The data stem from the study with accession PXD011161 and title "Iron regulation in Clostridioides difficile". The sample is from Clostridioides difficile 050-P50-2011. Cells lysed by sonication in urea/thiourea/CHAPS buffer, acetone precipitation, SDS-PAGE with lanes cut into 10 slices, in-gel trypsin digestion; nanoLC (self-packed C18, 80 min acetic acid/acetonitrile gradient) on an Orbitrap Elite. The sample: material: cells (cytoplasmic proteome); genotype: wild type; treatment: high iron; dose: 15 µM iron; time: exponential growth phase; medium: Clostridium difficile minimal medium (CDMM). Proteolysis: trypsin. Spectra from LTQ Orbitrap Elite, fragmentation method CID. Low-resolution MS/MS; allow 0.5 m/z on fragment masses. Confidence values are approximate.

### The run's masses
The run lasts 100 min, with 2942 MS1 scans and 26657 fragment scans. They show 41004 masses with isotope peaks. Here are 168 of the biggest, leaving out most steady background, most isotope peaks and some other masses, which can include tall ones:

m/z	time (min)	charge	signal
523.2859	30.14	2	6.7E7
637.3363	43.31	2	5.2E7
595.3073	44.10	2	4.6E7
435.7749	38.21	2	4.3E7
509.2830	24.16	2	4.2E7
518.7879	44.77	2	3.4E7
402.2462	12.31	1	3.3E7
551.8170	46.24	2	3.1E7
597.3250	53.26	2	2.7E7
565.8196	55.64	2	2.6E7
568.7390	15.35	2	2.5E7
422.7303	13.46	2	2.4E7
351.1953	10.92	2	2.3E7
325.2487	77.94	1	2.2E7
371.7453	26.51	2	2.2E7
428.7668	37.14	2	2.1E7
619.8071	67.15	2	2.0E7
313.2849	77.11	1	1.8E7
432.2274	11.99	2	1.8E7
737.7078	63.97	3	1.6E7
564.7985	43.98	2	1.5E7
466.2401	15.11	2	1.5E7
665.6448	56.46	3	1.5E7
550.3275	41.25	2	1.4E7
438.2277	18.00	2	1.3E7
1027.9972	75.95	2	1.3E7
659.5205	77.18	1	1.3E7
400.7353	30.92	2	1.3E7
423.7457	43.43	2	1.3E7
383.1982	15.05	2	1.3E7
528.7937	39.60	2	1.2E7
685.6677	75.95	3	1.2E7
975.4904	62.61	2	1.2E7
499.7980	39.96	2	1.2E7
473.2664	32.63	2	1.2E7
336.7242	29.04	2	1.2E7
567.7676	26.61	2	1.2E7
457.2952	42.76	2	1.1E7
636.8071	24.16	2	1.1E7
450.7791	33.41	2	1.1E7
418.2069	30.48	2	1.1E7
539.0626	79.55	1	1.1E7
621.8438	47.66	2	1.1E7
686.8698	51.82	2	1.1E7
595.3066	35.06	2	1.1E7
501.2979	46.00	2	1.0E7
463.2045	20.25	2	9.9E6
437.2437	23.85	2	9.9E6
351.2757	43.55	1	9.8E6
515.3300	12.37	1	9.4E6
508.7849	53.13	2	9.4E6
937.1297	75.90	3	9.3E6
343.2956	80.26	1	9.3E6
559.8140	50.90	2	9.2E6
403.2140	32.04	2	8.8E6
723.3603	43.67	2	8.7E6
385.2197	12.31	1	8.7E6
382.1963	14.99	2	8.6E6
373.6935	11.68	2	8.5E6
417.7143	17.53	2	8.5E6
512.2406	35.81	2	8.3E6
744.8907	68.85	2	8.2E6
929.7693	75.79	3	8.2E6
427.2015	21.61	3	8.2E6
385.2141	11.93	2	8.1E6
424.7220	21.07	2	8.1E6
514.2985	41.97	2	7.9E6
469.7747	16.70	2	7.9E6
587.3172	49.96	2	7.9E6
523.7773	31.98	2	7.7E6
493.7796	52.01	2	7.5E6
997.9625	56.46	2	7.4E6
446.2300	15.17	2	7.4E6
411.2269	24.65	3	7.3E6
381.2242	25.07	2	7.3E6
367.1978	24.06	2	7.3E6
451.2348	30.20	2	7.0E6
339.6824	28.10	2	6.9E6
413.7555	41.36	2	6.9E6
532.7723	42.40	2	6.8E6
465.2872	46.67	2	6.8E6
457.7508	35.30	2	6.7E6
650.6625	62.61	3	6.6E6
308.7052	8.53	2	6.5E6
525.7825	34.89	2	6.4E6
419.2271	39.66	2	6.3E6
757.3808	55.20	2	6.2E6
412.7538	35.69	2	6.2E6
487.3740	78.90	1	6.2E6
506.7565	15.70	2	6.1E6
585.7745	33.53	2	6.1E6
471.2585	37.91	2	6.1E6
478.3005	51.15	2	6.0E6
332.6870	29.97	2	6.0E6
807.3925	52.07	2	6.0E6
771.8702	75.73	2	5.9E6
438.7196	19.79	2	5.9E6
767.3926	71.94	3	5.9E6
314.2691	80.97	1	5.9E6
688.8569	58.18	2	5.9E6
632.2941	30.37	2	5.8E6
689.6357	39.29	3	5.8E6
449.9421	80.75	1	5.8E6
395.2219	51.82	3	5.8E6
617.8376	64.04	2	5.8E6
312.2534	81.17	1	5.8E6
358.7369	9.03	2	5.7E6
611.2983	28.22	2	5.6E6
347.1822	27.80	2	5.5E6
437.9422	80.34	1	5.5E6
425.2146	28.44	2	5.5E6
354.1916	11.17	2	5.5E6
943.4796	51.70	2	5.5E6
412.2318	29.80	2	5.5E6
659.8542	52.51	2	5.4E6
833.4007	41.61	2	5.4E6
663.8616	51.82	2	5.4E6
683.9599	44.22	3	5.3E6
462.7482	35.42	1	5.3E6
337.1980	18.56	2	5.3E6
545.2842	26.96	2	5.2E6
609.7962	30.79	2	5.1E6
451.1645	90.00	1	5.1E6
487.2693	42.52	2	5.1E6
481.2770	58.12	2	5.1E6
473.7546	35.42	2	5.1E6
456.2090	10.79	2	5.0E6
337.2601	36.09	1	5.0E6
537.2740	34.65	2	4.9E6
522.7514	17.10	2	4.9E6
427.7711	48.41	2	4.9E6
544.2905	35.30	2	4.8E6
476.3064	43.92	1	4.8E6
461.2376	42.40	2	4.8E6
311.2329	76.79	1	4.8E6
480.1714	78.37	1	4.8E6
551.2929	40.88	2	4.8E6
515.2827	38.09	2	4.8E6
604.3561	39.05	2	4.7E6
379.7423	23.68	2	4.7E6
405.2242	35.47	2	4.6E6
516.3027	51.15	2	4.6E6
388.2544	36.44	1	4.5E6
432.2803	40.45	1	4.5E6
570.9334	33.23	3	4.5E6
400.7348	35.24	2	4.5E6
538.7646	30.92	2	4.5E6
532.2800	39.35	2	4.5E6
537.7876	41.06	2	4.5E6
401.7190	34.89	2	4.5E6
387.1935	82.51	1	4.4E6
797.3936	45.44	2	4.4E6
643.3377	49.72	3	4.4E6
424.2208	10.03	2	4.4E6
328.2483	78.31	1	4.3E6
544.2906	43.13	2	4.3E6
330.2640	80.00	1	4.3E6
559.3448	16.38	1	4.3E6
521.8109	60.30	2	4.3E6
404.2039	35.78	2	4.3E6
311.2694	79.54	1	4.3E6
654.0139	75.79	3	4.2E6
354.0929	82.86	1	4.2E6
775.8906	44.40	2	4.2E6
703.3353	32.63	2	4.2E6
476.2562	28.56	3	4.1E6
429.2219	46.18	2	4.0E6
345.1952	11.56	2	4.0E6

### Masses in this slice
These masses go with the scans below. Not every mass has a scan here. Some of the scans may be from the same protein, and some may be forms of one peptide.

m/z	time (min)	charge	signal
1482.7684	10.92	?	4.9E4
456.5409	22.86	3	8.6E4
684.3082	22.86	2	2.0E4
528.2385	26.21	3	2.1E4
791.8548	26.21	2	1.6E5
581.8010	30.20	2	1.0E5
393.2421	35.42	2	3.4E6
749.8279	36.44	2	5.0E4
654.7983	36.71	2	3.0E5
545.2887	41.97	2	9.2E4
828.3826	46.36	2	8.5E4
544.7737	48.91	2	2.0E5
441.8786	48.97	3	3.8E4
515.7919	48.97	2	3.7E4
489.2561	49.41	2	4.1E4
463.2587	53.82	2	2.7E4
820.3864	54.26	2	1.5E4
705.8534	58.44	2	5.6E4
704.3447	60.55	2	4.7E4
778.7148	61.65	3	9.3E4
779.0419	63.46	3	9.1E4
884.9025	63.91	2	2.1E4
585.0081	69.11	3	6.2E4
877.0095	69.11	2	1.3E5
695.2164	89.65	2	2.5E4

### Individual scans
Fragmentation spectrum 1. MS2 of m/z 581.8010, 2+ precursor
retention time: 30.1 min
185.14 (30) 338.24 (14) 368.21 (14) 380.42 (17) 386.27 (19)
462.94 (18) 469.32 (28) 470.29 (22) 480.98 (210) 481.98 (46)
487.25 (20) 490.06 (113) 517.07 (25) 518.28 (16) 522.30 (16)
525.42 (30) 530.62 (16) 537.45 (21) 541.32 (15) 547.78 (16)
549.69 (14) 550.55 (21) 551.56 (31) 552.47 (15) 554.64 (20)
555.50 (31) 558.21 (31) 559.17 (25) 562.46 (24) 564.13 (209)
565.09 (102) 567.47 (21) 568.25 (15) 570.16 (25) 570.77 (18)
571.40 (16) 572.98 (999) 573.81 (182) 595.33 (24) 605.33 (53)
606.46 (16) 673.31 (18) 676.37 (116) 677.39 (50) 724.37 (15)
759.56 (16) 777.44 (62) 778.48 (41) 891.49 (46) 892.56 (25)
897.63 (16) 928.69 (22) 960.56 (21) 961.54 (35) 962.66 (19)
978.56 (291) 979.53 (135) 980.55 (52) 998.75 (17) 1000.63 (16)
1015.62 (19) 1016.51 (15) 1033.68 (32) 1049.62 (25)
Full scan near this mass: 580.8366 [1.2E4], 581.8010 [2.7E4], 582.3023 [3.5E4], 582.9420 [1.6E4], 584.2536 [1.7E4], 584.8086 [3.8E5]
Peak annotations:
- 605.33: y5
- 676.37: y6 +A
- 777.44: y7 +T
- 891.49: y8 +N
- 978.56: y9 +S
- 490.06: y9 2+
- 1049.62: y10 +A
- 525.42: y10 2+
- 185.14: b2 +LA
- 487.25: b5 +SNT
- 558.21: b6 +A
- 673.31: b7 +D
- 960.56: y9-H2O
- 961.54: y9-NH3
- 480.98: y9-H2O 2+
- 469.32: b5-H2O
- 572.98: p-H2O 2+
- 606.46: y5 isotope
- 677.39: y6 isotope
- 892.56: y8 isotope
- 962.66: y9-NH3 isotope
- 979.53: y9 isotope
Proposed sequence: LASNTADELTK [very strong]
From: 4-hydroxyphenylacetate decarboxylase glycyl radical subunit (hpdB, Q84F16)

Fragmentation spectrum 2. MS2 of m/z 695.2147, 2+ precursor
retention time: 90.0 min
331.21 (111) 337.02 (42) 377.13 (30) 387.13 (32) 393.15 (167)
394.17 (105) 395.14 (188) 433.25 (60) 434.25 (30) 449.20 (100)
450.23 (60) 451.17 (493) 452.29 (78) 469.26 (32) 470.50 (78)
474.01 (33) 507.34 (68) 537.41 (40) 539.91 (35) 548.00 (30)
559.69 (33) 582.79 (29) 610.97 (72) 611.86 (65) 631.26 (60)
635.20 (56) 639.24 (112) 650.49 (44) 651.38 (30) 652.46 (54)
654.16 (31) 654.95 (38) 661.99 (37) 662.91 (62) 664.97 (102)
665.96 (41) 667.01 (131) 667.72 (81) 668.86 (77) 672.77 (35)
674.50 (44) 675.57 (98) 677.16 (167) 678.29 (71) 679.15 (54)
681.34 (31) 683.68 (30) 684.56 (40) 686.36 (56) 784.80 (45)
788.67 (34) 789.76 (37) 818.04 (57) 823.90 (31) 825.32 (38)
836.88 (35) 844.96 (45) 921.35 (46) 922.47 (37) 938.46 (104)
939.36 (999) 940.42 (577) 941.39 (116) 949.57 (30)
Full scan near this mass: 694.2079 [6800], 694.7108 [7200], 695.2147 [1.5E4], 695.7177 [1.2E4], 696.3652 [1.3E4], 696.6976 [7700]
Peak annotations: nothing assigned
Proposed sequence: unassigned

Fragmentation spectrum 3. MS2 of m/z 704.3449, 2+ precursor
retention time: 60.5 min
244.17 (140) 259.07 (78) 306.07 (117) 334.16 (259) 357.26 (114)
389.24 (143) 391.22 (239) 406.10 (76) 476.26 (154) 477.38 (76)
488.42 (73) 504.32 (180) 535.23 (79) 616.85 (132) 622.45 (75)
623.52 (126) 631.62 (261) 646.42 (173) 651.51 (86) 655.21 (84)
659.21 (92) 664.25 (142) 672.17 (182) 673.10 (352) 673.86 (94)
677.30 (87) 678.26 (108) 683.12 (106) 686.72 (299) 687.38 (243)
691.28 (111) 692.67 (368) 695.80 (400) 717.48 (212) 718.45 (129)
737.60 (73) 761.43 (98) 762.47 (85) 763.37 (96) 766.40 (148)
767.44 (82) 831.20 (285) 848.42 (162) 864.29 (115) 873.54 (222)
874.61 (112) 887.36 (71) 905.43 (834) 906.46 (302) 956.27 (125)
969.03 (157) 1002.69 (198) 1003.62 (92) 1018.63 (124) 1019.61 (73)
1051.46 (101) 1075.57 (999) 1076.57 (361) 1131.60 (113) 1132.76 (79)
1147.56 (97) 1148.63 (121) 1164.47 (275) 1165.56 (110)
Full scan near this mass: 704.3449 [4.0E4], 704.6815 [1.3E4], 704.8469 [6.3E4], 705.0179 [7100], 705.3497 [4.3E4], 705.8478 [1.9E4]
Peak annotations:
- 244.17: y2 +PK
- 357.26: y3 +L
- 717.48: y6 +FNV
- 873.54: y8 +GV
- 1002.69: y9 +E
- 1131.60: y10 +E
- 406.10: b3 +M[Oxidation]EE
- 535.23: b4 +E
- 691.28: b6 +GV
- 1051.46: b9 +FNV
- 1164.47: b10 +L
- 259.07: b2-H2O
- 1147.56: b10-NH3
- 695.80: p-H2O 2+
- 718.45: y6 isotope
- 874.61: y8 isotope
- 1003.62: y9 isotope
- 1132.76: y10 isotope
- 1165.56: b10 isotope
Proposed sequence: M[Oxidation]EEEGVFNVLPK [very strong]
From: Small ribosomal subunit protein uS2 (rpsB, Q185S8)

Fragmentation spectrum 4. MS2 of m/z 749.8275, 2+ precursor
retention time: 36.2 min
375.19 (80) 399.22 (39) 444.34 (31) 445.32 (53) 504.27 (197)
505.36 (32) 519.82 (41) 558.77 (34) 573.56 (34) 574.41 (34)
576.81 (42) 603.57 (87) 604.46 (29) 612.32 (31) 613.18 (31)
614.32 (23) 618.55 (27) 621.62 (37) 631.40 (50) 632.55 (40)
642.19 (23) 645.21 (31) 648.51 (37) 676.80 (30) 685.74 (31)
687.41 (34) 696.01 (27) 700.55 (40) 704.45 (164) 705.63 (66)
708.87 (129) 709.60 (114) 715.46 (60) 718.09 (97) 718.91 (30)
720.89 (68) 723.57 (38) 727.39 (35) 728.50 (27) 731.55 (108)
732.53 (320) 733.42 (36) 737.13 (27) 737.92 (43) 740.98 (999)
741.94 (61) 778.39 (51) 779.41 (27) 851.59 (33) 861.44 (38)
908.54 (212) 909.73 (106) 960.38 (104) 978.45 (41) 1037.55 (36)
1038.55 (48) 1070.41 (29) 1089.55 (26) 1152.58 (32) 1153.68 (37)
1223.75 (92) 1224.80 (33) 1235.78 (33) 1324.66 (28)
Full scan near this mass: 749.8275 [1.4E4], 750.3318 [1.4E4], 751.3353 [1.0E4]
Peak annotations:
- 375.19: y3 +EAR
- 504.27: y4 +E
- 704.45: y6 +TV
- 851.59: y7 +M[Oxidation]
- 908.54: y8 +G
- 1037.55: y9 +E
- 1152.58: y10 +D
- 1223.75: y11 +A
- 648.51: b6
- 1324.66: b12
- 687.41: y6-NH3
- 444.34: b4-H2O
- 445.32: b4-NH3
- 574.41: b5-NH3
- 631.40: b6-NH3
- 778.39: b7-NH3
- 978.45: b9-NH3
- 603.57: y5 or y11-H2O 2+
- 740.98: p-H2O 2+
- 505.36: y4 isotope
- 705.63: y6 isotope
- 779.41: b7-NH3 isotope
- 909.73: y8 isotope
- 1224.80: y11 isotope
Proposed sequence: QFADEGM[Oxidation]TVEEAR [very strong]
From: 4-hydroxyphenylacetate decarboxylase glycyl radical subunit (hpdB, Q84F16)

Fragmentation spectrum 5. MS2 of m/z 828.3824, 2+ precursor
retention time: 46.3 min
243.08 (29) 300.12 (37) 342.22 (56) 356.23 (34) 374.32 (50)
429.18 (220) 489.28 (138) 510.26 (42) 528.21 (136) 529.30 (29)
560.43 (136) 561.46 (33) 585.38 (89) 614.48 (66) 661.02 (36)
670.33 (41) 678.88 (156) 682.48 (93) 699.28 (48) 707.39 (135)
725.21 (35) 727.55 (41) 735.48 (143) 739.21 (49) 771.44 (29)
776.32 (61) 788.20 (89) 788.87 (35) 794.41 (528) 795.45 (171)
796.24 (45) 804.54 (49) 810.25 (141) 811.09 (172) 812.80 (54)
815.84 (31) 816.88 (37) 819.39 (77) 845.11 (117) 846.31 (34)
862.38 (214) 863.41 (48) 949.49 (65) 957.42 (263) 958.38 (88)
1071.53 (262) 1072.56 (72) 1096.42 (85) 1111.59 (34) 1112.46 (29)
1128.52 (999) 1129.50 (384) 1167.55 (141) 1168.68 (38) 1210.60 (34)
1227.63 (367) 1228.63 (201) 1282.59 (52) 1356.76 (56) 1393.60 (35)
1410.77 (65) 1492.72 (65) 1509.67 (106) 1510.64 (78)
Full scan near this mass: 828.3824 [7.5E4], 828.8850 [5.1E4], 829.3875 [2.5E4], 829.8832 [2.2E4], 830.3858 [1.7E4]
Peak annotations:
- 374.32: y3 +QVK
- 489.28: y4 +D
- 560.43: y5 +A
- 707.39: y6 +M[Oxidation]
- 794.41: y7 +S
- 957.42: y8 +Y
- 1071.53: y9 +N
- 1128.52: y10 +G
- 1227.63: y11 +V
- 614.48: y11 2+
- 1356.76: y12 +E
- 678.88: y12 2+
- 735.48: y13 2+ +L
- 300.12: b3 +DAL
- 429.18: b4 +E
- 528.21: b5 +V
- 585.38: b6 +G
- 699.28: b7 +N
- 862.38: b8 +Y
- 949.49: b9 +S
- 1096.42: b10 +M[Oxidation]
- 1167.55: b11 +A
- 1282.59: b12 +D
- 1509.67: b14 +QV
- 356.23: y3-H2O
- 776.32: y7-H2O
- 1111.59: y10-NH3
- 1210.60: y11-NH3
- 510.26: b5-H2O
- 1393.60: b13-NH3
- 1492.72: b14-NH3
- 819.39: p-H2O 2+
- 529.30: b5 isotope
- 561.46: y5 isotope
- 795.45: y7 isotope
- 863.41: b8 isotope
- 958.38: y8 isotope
- 1072.56: y9 isotope
- 1112.46: y10-NH3 isotope
- 1129.50: y10 isotope
- 1168.68: b11 isotope
- 1228.63: y11 isotope
- 1510.64: b14 isotope
Proposed sequence: DALEVGNYSM[Oxidation]ADQVK [very strong]
From: 4-hydroxyphenylacetate decarboxylase glycyl radical subunit (hpdB, Q84F16)

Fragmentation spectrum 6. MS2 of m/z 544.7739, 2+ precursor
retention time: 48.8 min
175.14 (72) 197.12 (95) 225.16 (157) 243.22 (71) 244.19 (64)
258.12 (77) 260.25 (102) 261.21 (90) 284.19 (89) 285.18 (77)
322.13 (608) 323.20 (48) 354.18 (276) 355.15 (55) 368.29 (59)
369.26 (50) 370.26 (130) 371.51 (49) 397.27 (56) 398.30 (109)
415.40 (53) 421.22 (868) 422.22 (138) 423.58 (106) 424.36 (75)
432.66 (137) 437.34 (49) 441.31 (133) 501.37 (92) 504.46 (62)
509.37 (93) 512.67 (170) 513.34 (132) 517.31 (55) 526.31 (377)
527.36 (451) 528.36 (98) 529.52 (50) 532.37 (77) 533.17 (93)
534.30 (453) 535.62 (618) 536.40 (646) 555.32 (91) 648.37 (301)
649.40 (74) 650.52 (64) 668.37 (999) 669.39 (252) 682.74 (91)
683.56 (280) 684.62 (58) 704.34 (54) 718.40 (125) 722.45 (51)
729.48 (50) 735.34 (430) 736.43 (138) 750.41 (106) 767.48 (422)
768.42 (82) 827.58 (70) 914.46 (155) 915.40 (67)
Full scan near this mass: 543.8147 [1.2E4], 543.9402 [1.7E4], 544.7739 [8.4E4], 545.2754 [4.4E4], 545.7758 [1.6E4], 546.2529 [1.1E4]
Peak annotations:
- 175.14: y1 +R
- 322.13: y2 +M[Oxidation]
- 421.22: y3 +V
- 534.30: y4 +L
- 648.37: y5 +N
- 735.34: y6 +S
- 368.29: y6 2+
- 432.66: y7 2+ +E
- 225.16: b2 +[Gln->pyro-Glu]-QL
- 354.18: b3 +E
- 441.31: b4 +S
- 555.32: b5 +N
- 668.37: b6 +L
- 767.48: b7 +V
- 914.46: b8 +M[Oxidation]
- 517.31: y4-NH3
- 718.40: y6-NH3
- 750.41: b7-NH3
- 197.12: a2
- 535.62: p-H2O 2+
- 355.15: b3 isotope
- 422.22: y3 isotope
- 649.40: y5 isotope
- 669.39: b6 isotope
- 736.43: y6 isotope
- 768.42: b7 isotope
- 915.40: b8 isotope
Proposed sequence: [Gln->pyro-Glu]-QLESNLVM[Oxidation]R [very strong]
From: Protein translocase subunit SecY (prlA, A0AAX3H4F5)

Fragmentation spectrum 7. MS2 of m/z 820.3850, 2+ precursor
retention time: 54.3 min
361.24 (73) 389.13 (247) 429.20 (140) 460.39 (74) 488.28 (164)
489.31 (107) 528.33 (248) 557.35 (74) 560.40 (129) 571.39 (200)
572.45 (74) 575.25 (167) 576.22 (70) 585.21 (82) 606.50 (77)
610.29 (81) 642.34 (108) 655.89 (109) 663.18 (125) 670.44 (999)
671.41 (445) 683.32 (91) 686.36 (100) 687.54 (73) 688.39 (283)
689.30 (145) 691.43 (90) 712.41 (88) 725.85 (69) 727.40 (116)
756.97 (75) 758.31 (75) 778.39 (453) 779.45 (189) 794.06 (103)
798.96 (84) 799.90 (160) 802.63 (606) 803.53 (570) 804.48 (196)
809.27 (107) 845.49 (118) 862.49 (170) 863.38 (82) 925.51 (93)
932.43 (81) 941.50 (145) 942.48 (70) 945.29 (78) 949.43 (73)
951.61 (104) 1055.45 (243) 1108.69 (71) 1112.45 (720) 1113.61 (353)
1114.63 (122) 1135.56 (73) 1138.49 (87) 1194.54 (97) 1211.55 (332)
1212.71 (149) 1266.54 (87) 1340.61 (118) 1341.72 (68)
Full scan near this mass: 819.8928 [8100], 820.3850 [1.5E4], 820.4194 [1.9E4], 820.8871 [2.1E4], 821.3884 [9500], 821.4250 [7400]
Relative to scan 5, this peptide measures about 15.99 Da lighter. The peaks in common include scan 5's b4, b6, b8, b9, y4 and y5. Moved by the same mass: scan 5's b12 to 1266.54, y6 to 691.43, y7 to 778.39, y8 to 941.50, y9 to 1055.45.
Peak annotations:
- 489.31: y4
- 560.40: y5 +A
- 691.43: y6 +M
- 778.39: y7 +S
- 941.50: y8 +Y
- 1055.45: y9 +N
- 1112.45: y10 +G
- 1211.55: y11 +V
- 606.50: y11 2+
- 1340.61: y12 +E
- 727.40: y13 2+ +L
- 429.20: b4
- 585.21: b6 +VG
- 862.49: b8 +NY
- 949.43: b9 +S
- 1266.54: b12 +MAD
- 1194.54: y11-NH3
- 932.43: b9-NH3
- 557.35: a6
- 528.33: b5 or y9 2+
- 779.45: y7 isotope
- 863.38: b8 isotope
- 942.48: y8 isotope
- 1113.61: y10 isotope
- 1212.71: y11 isotope
- 1341.72: y12 isotope
Proposed sequence: DALEVGNYSMADQVK [very strong]
From: 4-hydroxyphenylacetate decarboxylase glycyl radical subunit (hpdB, Q84F16)

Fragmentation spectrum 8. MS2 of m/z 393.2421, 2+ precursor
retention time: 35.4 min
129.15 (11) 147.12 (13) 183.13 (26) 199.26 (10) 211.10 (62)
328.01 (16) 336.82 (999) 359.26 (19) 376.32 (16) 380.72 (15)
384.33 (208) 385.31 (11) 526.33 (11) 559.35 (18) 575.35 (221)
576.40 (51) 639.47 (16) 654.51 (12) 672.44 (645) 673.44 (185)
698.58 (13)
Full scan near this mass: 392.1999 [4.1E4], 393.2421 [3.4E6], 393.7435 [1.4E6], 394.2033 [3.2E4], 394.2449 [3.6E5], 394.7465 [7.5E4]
Peak annotations:
- 147.12: y1 +K
- 359.26: y3 +VI
- 575.35: y5 +TD
- 672.44: y6 +P
- 336.82: y6 2+
- 211.10: b2 +IP
- 526.33: b5 +TDV
- 183.13: a2
- 384.33: p-H2O 2+
- 576.40: y5 isotope
- 673.44: y6 isotope
Proposed sequence: IPTDVIK [very strong]
From: Protein translocase subunit SecY (prlA, A0AAX3H4F5)

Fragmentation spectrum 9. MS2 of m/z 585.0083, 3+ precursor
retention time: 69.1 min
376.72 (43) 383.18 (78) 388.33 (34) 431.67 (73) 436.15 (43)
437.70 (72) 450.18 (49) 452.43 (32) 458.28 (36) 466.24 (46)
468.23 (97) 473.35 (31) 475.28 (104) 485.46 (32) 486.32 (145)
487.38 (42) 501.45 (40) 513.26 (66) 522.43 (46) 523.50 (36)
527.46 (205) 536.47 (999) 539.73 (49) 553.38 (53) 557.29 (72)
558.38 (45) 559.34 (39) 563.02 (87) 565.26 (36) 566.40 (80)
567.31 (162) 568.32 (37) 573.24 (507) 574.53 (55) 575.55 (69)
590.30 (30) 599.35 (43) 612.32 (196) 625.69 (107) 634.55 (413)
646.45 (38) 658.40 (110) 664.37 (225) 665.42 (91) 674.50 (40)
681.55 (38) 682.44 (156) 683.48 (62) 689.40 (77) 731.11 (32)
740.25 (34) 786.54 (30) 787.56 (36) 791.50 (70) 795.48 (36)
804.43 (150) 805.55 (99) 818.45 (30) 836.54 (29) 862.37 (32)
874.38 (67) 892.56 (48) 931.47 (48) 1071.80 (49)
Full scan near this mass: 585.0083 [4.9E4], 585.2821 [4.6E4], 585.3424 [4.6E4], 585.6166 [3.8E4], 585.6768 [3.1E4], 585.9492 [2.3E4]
Peak annotations:
- 388.33: y3 +IQK
- 501.45: y4 +I
- 689.40: y6 +TS
- 804.43: y7 +D
- 536.47: y10 2+ +PGI
- 634.55: y12 2+ +PV
- 486.32: b5
- 682.44: b7 +PV
- 836.54: b9 +PG
- 475.28: b10 2+ +I
- 527.46: y10-H2O 2+
- 468.23: b5-H2O
- 664.37: b7-H2O
- 487.38: b5 isotope
- 665.42: b7-H2O isotope
- 805.55: y7 isotope
Proposed sequence: IGTTIPVPGIDTSIIQK [very strong]
From: Protein translocase subunit SecY (prlA, A0AAX3H4F5)

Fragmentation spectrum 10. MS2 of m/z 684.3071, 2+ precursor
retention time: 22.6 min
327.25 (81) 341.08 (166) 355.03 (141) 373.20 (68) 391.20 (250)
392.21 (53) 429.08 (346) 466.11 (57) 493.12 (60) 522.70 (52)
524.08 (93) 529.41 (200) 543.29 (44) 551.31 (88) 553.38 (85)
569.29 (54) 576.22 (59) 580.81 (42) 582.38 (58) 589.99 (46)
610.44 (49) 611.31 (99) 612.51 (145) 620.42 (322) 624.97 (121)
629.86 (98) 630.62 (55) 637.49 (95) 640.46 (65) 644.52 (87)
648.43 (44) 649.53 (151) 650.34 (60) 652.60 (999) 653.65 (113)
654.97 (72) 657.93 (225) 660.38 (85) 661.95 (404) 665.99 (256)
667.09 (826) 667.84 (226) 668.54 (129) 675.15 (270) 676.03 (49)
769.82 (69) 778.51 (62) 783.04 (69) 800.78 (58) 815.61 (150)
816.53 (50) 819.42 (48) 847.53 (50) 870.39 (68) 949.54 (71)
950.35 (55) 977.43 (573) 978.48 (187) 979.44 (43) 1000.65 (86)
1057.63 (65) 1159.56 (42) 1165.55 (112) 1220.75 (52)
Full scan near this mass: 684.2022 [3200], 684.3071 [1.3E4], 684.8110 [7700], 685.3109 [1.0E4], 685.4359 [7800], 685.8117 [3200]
Peak annotations:
- 391.20: y3 +PM[Oxidation]K
- 815.61: y7
- 1000.65: y9 +GQ
- 529.41: y10 2+ +G
- 1220.75: y11 +Y
- 553.38: b5
- 977.43: b9
- 373.20: y3-H2O
- 675.15: p-H2O 2+
- 392.21: y3 isotope
- 816.53: y7 isotope
- 978.48: b9 isotope
Proposed sequence: M[Oxidation]YGGQSSHIPM[Oxidation]K [very strong]
From: Protein translocase subunit SecY (prlA, A0AAX3H4F5)

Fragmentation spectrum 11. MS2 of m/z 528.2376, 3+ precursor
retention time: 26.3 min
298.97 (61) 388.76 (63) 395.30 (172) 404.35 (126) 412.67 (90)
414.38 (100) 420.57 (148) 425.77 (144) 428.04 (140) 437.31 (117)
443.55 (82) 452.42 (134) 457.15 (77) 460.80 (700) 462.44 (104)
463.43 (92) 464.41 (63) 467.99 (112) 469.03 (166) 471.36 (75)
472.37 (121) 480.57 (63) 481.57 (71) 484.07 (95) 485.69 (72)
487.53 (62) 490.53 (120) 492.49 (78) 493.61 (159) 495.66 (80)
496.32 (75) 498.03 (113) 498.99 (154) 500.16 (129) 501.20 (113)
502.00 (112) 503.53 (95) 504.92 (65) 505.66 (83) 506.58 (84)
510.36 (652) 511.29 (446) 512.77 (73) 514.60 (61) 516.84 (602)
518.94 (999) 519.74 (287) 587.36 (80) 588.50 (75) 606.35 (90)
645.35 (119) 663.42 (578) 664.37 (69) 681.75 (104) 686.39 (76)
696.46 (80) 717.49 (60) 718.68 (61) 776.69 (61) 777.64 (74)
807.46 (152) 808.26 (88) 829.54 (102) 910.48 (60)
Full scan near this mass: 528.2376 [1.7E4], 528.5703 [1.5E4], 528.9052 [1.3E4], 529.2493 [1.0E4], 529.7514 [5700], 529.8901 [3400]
Peak annotations:
- 606.35: y6
- 663.42: y7 +G
- 776.69: y8 +L
- 388.76: y8 2+
- 496.32: y10 2+ +TN
- 807.46: b7
- 404.35: b7 2+
- 460.80: b8 2+ +L
- 664.37: y7 isotope
Proposed sequence: M[Oxidation]ENSNTNLGSESVGK [strong]
From: Multidrug export protein MepA (mepA_5, A0A031W9I7)

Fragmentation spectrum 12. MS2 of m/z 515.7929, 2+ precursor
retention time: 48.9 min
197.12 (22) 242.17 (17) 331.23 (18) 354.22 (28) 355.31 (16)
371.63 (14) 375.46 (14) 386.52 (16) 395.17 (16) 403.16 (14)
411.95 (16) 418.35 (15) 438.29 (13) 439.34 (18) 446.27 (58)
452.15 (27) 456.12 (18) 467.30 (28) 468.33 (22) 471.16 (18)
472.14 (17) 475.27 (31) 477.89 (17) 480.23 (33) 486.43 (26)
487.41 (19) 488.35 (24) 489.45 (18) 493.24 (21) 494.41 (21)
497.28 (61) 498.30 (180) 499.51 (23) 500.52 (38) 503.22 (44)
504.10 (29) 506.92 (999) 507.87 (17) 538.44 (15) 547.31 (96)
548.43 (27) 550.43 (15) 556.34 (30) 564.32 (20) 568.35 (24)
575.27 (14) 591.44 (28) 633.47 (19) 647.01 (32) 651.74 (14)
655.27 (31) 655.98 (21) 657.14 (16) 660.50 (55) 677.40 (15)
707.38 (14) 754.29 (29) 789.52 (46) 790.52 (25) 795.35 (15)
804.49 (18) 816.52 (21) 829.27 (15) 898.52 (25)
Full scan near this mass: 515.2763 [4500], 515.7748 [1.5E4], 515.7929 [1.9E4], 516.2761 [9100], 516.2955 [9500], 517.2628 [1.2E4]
Peak annotations:
- 446.27: y4
- 547.31: y5 +T
- 660.50: y6 +L
- 789.52: y7 +E
- 354.22: b3-NH3
- 467.30: b4-NH3
- 568.35: b5-NH3
- 754.29: b7-NH3
- 506.92: p-H2O 2+
- 548.43: y5 isotope
- 790.52: y7 isotope
Proposed sequence: QIELTDAIK [very strong]
From: Ribosome hibernation promoting factor (hpf, A0AB74R2X6)

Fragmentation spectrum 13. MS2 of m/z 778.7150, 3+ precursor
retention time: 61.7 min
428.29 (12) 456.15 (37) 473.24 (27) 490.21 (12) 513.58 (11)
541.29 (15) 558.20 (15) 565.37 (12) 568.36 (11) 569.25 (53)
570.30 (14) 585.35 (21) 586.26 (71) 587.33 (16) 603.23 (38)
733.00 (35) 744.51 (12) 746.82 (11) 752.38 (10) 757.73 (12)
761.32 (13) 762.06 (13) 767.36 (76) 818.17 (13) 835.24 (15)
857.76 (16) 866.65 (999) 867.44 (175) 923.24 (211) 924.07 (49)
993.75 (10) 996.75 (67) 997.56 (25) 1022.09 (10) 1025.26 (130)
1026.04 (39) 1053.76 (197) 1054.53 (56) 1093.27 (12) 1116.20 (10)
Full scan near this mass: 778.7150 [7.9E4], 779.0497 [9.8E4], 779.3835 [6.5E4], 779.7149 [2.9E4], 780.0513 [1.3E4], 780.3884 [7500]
Peak annotations:
- 733.00: y12 2+
- 866.65: y15 2+ +PGI
- 923.24: y16 2+ +I
- 996.75: y17 2+ +F
- 1025.26: y18 2+ +G
- 1053.76: y19 2+ +G
- 603.23: b6
- 473.24: b5-NH3
- 585.35: b6-H2O
- 586.26: b6-NH3
- 587.33: b6-NH3 isotope
Proposed sequence: NNGGFIPGIRPGEPTM[Oxidation]DYLNR [very strong]
From: Protein translocase subunit SecY (prlA, A0AAX3H4F5)

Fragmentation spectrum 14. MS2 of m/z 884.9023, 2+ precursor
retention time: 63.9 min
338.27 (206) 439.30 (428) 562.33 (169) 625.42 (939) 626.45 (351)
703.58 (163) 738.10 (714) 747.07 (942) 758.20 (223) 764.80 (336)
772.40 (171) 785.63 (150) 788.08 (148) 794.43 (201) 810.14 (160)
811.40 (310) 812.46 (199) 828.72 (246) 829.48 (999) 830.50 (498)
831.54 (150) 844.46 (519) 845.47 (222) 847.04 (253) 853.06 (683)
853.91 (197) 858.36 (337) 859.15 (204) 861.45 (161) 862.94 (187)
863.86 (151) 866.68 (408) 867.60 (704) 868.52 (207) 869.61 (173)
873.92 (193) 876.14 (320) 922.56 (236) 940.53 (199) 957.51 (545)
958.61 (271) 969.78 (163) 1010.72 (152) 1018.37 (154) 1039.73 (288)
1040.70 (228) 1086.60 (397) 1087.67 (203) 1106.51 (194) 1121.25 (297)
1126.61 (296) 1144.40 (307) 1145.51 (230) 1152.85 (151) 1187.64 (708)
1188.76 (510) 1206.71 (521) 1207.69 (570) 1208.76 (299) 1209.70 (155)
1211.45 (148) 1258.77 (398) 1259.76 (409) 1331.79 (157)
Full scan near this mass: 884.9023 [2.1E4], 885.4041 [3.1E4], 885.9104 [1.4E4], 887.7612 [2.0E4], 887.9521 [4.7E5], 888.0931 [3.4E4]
Peak annotations:
- 338.27: y2 +YR
- 439.30: y3 +T
- 625.42: y4 +W
- 772.40: y5 +F
- 829.48: y6 +G
- 957.51: y7 +Q
- 1086.60: y8 +E
- 1187.64: y9 +T
- 1258.77: y10 +A
- 703.58: y11 2+ +M[Oxidation]
- 747.07: y12 2+ +S
- 940.53: b8
- 794.43: b7-H2O
- 922.56: b8-H2O
- 1126.61: b10-H2O
- 876.14: p-H2O 2+
- 626.45: y4 isotope
- 830.50: y6 isotope
- 958.61: y7 isotope
- 1087.67: y8 isotope
- 1188.76: y9 isotope
Proposed sequence: YLSM[Oxidation]ATEQGFWTYR [very strong]
From: Protein translocase subunit SecY (prlA, A0AAX3H4F5)

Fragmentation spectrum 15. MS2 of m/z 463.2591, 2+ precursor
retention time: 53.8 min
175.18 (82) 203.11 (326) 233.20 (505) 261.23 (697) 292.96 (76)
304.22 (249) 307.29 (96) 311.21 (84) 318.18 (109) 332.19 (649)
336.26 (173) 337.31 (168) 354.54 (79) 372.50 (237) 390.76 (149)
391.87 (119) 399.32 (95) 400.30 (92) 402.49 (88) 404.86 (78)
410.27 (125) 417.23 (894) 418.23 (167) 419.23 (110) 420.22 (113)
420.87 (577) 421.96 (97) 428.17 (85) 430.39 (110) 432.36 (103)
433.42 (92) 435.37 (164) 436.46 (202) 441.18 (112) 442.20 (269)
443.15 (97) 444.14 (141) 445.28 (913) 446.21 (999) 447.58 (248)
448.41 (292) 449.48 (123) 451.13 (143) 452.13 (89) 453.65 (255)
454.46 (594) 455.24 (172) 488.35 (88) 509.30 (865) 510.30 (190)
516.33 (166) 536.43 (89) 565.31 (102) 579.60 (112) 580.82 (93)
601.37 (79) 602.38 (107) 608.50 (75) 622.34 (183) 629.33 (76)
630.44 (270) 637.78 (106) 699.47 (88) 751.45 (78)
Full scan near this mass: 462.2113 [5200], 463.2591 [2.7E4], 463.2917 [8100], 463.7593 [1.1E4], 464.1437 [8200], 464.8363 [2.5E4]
Peak annotations:
- 175.18: y1 +R
- 304.22: y2 +E
- 417.23: y3 +L
- 516.33: y4 +V
- 630.44: y5 +N
- 410.27: b4
- 509.30: b5 +V
- 622.34: b6 +L
- 751.45: b7 +E
- 454.46: p-H2O 2+
- 418.23: y3 isotope
- 510.30: b5 isotope
Proposed sequence: [Gln->pyro-Glu]-QAINVLER [very strong]
From: 4-hydroxyphenylacetate decarboxylase glycyl radical subunit (hpdB, Q84F16)

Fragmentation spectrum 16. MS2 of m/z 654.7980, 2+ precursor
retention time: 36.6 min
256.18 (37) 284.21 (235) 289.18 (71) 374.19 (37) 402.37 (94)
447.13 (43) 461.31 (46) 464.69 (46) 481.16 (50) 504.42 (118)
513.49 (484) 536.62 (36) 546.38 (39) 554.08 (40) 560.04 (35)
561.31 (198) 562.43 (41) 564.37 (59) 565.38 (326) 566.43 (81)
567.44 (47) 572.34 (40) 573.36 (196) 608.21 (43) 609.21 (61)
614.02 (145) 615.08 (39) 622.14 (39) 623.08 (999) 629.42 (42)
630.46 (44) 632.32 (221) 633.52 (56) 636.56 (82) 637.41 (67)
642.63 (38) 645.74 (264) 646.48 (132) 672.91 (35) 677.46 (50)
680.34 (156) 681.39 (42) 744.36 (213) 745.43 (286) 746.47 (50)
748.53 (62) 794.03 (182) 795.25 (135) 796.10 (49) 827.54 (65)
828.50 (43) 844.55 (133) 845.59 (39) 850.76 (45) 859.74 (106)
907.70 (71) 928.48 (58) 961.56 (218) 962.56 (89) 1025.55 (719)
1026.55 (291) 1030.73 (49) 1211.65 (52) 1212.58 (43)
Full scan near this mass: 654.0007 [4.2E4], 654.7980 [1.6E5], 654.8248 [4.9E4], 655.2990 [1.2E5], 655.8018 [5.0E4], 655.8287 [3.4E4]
Peak annotations:
- 289.18: y2 +NR
- 402.37: y3 +L
- 565.38: y4 +Y
- 680.34: y5 +D
- 827.54: y6 +M[Oxidation]
- 928.48: y7 +T
- 1025.55: y8 +P
- 513.49: y8 2+
- 1211.65: y10 +GE
- 284.21: b3 +PGE
- 629.42: b6 +PTM[Oxidation]
- 744.36: b7 +D
- 504.42: y8-H2O 2+
- 256.18: a3
- 645.74: p-H2O 2+
- 566.43: y4 isotope
- 681.39: y5 isotope
- 828.50: y6 isotope
- 1026.55: y8 isotope
- 1212.58: y10 isotope
Proposed sequence: PGEPTM[Oxidation]DYLNR [very strong]
From: Protein translocase subunit SecY (prlA, A0AAX3H4F5)

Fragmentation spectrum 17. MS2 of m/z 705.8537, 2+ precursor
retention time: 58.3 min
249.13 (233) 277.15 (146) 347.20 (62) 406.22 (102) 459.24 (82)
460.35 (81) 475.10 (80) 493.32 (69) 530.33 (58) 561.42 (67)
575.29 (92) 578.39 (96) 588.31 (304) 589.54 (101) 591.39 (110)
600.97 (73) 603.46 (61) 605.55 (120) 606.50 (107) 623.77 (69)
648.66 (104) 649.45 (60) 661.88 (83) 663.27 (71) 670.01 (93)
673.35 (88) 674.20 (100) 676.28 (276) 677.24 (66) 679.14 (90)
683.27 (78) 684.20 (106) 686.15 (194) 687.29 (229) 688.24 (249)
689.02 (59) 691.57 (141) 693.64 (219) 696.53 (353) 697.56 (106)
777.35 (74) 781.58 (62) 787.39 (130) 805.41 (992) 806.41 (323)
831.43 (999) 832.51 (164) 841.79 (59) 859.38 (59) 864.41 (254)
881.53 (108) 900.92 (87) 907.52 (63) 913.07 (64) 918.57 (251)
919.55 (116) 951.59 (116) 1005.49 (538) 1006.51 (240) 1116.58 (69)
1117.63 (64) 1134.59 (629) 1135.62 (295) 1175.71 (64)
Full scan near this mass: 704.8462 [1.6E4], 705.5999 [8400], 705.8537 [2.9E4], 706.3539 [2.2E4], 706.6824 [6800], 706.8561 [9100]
Peak annotations:
- 347.20: y3 +EAK
- 575.29: y5 +DL
- 676.28: y6 +T
- 805.41: y7 +E
- 918.57: y8 +I
- 1005.49: y9 +S
- 1134.59: y10 +E
- 277.15: b2 +YL
- 406.22: b3 +E
- 493.32: b4 +S
- 951.59: b8
- 787.39: y7-H2O
- 1116.58: y10-H2O
- 588.31: b5-H2O
- 1175.71: b10-H2O
- 249.13: a2
- 578.39: a5
- 696.53: p-H2O 2+
- 677.24: y6 isotope
- 806.41: y7 isotope
- 919.55: y8 isotope
- 1006.51: y9 isotope
- 1135.62: y10 isotope
Proposed sequence: YLESIETDLEAK [very strong]
From: 4-hydroxyphenylacetate decarboxylase glycyl radical subunit (hpdB, Q84F16)

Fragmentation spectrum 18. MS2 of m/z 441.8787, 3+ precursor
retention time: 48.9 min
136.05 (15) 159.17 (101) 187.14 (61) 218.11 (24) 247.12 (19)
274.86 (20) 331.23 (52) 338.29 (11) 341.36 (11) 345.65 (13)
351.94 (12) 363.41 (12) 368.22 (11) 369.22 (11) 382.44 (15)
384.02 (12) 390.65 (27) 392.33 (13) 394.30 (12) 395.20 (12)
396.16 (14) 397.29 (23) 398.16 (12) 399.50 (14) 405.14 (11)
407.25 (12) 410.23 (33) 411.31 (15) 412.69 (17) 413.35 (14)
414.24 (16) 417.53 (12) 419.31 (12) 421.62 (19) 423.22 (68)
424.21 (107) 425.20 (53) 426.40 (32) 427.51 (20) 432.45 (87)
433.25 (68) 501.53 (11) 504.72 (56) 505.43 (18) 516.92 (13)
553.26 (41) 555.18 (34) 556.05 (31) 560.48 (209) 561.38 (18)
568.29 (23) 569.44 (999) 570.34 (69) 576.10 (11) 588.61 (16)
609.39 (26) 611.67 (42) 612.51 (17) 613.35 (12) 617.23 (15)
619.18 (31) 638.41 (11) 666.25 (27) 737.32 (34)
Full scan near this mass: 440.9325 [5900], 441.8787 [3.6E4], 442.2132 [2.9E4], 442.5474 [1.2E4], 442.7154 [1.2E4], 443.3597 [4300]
Peak annotations:
- 390.65: y6 2+
- 504.72: y8 2+ +DL
- 569.44: y9 2+ +E
- 187.14: b2 +SV
- 560.48: y9-H2O 2+
- 159.17: a2
Proposed sequence: SVEDLGFHYEK [strong]
From: 4-hydroxyphenylacetate decarboxylase glycyl radical subunit (hpdB, Q84F16)

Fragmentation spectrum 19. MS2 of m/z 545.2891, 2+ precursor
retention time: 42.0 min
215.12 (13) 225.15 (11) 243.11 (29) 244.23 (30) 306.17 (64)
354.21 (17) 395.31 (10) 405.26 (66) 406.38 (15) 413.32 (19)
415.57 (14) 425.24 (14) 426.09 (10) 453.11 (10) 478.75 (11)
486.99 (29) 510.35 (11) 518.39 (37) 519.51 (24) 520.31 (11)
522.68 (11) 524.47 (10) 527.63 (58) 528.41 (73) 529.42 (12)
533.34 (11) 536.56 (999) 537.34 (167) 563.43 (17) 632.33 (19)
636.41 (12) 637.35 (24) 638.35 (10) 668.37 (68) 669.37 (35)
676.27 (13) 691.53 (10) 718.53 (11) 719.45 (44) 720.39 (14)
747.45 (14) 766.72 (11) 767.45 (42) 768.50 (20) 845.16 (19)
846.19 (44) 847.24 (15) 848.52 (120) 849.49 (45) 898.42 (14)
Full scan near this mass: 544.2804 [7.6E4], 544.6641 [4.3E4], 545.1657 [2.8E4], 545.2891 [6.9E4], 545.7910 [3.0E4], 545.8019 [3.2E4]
Peak annotations:
- 306.17: y2 +MR
- 405.26: y3 +V
- 518.39: y4 +L
- 719.45: y6 +SN
- 848.52: y7 +E
- 668.37: b6-NH3
- 767.45: b7-NH3
- 536.56: p-H2O 2+
- 406.38: y3 isotope
- 669.37: b6-NH3 isotope
- 720.39: y6 isotope
- 768.50: b7-NH3 isotope
- 849.49: y7 isotope
Proposed sequence: QLESNLVMR [very strong]
From: Protein translocase subunit SecY (prlA, A0AAX3H4F5)

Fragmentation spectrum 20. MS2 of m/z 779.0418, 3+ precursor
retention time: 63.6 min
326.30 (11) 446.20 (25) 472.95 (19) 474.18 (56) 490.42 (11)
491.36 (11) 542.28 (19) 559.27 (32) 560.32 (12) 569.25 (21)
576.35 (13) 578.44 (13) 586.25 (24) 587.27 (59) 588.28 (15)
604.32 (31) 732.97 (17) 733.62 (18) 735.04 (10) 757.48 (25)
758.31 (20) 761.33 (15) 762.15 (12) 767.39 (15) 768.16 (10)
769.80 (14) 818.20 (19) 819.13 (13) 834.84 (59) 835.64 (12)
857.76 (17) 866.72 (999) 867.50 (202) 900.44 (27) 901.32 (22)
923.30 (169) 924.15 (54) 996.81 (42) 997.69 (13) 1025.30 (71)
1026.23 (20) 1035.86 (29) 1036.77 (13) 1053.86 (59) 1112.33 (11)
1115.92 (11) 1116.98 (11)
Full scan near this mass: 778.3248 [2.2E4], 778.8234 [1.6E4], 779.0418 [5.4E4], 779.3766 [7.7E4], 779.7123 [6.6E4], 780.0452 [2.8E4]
Against scan 13, this peptide measures about 0.98 Da heavier. Shared peaks include that scan's y15 2+, y16 2+, y17 2+ and y19 2+.
Peak annotations:
- 866.72: y15 2+
- 923.30: y16 2+ +I
- 996.81: y17 2+ +F
- 1053.86: y19 2+ +GG
- 604.32: b6
- 474.18: b5-NH3
- 586.25: b6-H2O
- 587.27: b6-NH3
- 588.28: b6-NH3 isotope
Proposed sequence: NN[Deamidated]GGFIPGIRPGEPTM[Oxidation]DYLNR [moderate]; alternatively N[Deamidated]NGGFIPGIRPGEPTM[Oxidation]DYLNR [very weak]
Positional isomers that this scan does not fully resolve.
From: Protein translocase subunit SecY (prlA, A0AAX3H4F5)

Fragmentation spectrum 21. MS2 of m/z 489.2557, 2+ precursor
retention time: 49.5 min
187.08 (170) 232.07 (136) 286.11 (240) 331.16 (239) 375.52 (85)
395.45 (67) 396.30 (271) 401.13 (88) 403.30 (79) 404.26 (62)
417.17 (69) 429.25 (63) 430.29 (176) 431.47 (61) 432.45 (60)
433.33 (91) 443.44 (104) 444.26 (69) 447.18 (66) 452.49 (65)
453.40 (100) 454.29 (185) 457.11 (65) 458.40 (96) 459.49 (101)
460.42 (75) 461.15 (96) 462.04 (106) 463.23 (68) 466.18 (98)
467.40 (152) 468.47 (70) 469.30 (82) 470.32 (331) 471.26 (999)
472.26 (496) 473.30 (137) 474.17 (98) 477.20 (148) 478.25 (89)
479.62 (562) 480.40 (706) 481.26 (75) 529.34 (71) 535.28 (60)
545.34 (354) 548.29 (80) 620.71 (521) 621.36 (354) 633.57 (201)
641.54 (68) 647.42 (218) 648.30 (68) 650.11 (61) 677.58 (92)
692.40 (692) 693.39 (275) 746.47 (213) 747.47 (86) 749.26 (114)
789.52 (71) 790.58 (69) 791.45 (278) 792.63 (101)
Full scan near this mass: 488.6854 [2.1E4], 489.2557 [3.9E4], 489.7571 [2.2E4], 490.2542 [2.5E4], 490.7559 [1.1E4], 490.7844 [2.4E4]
Peak annotations:
- 232.07: y2 +GR
- 331.16: y3 +V
- 430.29: y4 +V
- 545.34: y5 +D
- 692.40: y6 +F
- 791.45: y7 +V
- 396.30: y7 2+
- 187.08: b2 +GE
- 286.11: b3 +V
- 433.33: b4 +F
- 548.29: b5 +D
- 647.42: b6 +V
- 746.47: b7 +V
- 480.40: p-H2O 2+
- 431.47: y4 isotope
- 648.30: b6 isotope
- 693.39: y6 isotope
- 747.47: b7 isotope
- 792.63: y7 isotope
Proposed sequence: GEVFDVVGR [very strong]
From: Alanine racemase (alr2, A0AAX3H229)

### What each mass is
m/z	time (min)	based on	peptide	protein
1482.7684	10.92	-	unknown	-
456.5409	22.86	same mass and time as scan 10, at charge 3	M[Oxidation]YGGQSSHIPM[Oxidation]K	prlA
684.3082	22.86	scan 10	M[Oxidation]YGGQSSHIPM[Oxidation]K	prlA
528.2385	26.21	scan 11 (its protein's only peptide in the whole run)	M[Oxidation]ENSNTNLGSESVGK	Multidrug export protein MepA (A0A031W9I7) (rests on one peptide)
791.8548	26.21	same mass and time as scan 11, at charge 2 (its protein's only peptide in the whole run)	M[Oxidation]ENSNTNLGSESVGK	Multidrug export protein MepA (A0A031W9I7) (rests on one peptide)
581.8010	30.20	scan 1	LASNTADELTK	hpdB
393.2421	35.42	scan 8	IPTDVIK	prlA
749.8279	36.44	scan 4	QFADEGM[Oxidation]TVEEAR	hpdB
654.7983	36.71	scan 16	PGEPTM[Oxidation]DYLNR	prlA
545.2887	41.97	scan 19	QLESNLVMR	prlA
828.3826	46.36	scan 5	DALEVGNYSM[Oxidation]ADQVK	hpdB
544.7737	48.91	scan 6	[Gln->pyro-Glu]-QLESNLVM[Oxidation]R	prlA
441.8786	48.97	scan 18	SVEDLGFHYEK	hpdB
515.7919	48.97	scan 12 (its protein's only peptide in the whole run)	QIELTDAIK	hpf (rests on one peptide)
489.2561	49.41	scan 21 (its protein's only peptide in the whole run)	GEVFDVVGR	alr2 (rests on one peptide)
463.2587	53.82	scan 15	[Gln->pyro-Glu]-QAINVLER	hpdB
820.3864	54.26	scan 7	DALEVGNYSMADQVK	hpdB
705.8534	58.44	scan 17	YLESIETDLEAK	hpdB
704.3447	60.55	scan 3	M[Oxidation]EEEGVFNVLPK	rpsB
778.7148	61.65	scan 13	NNGGFIPGIRPGEPTM[Oxidation]DYLNR	prlA
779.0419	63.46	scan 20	NN[Deamidated]GGFIPGIRPGEPTM[Oxidation]DYLNR (site uncertain)	prlA
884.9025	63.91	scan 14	YLSM[Oxidation]ATEQGFWTYR	prlA
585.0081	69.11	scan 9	IGTTIPVPGIDTSIIQK	prlA
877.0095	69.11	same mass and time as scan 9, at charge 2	IGTTIPVPGIDTSIIQK	prlA
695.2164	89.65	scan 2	unknown	-

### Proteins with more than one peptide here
- Scans 1, 4, 5, 7, 15, 17 and 18: 6 peptides of 4-hydroxyphenylacetate decarboxylase glycyl radical subunit (hpdB, Q84F16). These scans cover residues 135-145, 188-198, 295-306, 488-500, 588-595 and 682-696 of its 902 residues.
- Scans 6, 8, 9, 10, 13, 14, 16, 19 and 20: 7 peptides of Protein translocase subunit SecY (prlA, A0AAX3H4F5). These scans cover residues 30-46, 187-193, 245-256, 293-306, 336-356 and 407-415 of its 422 residues.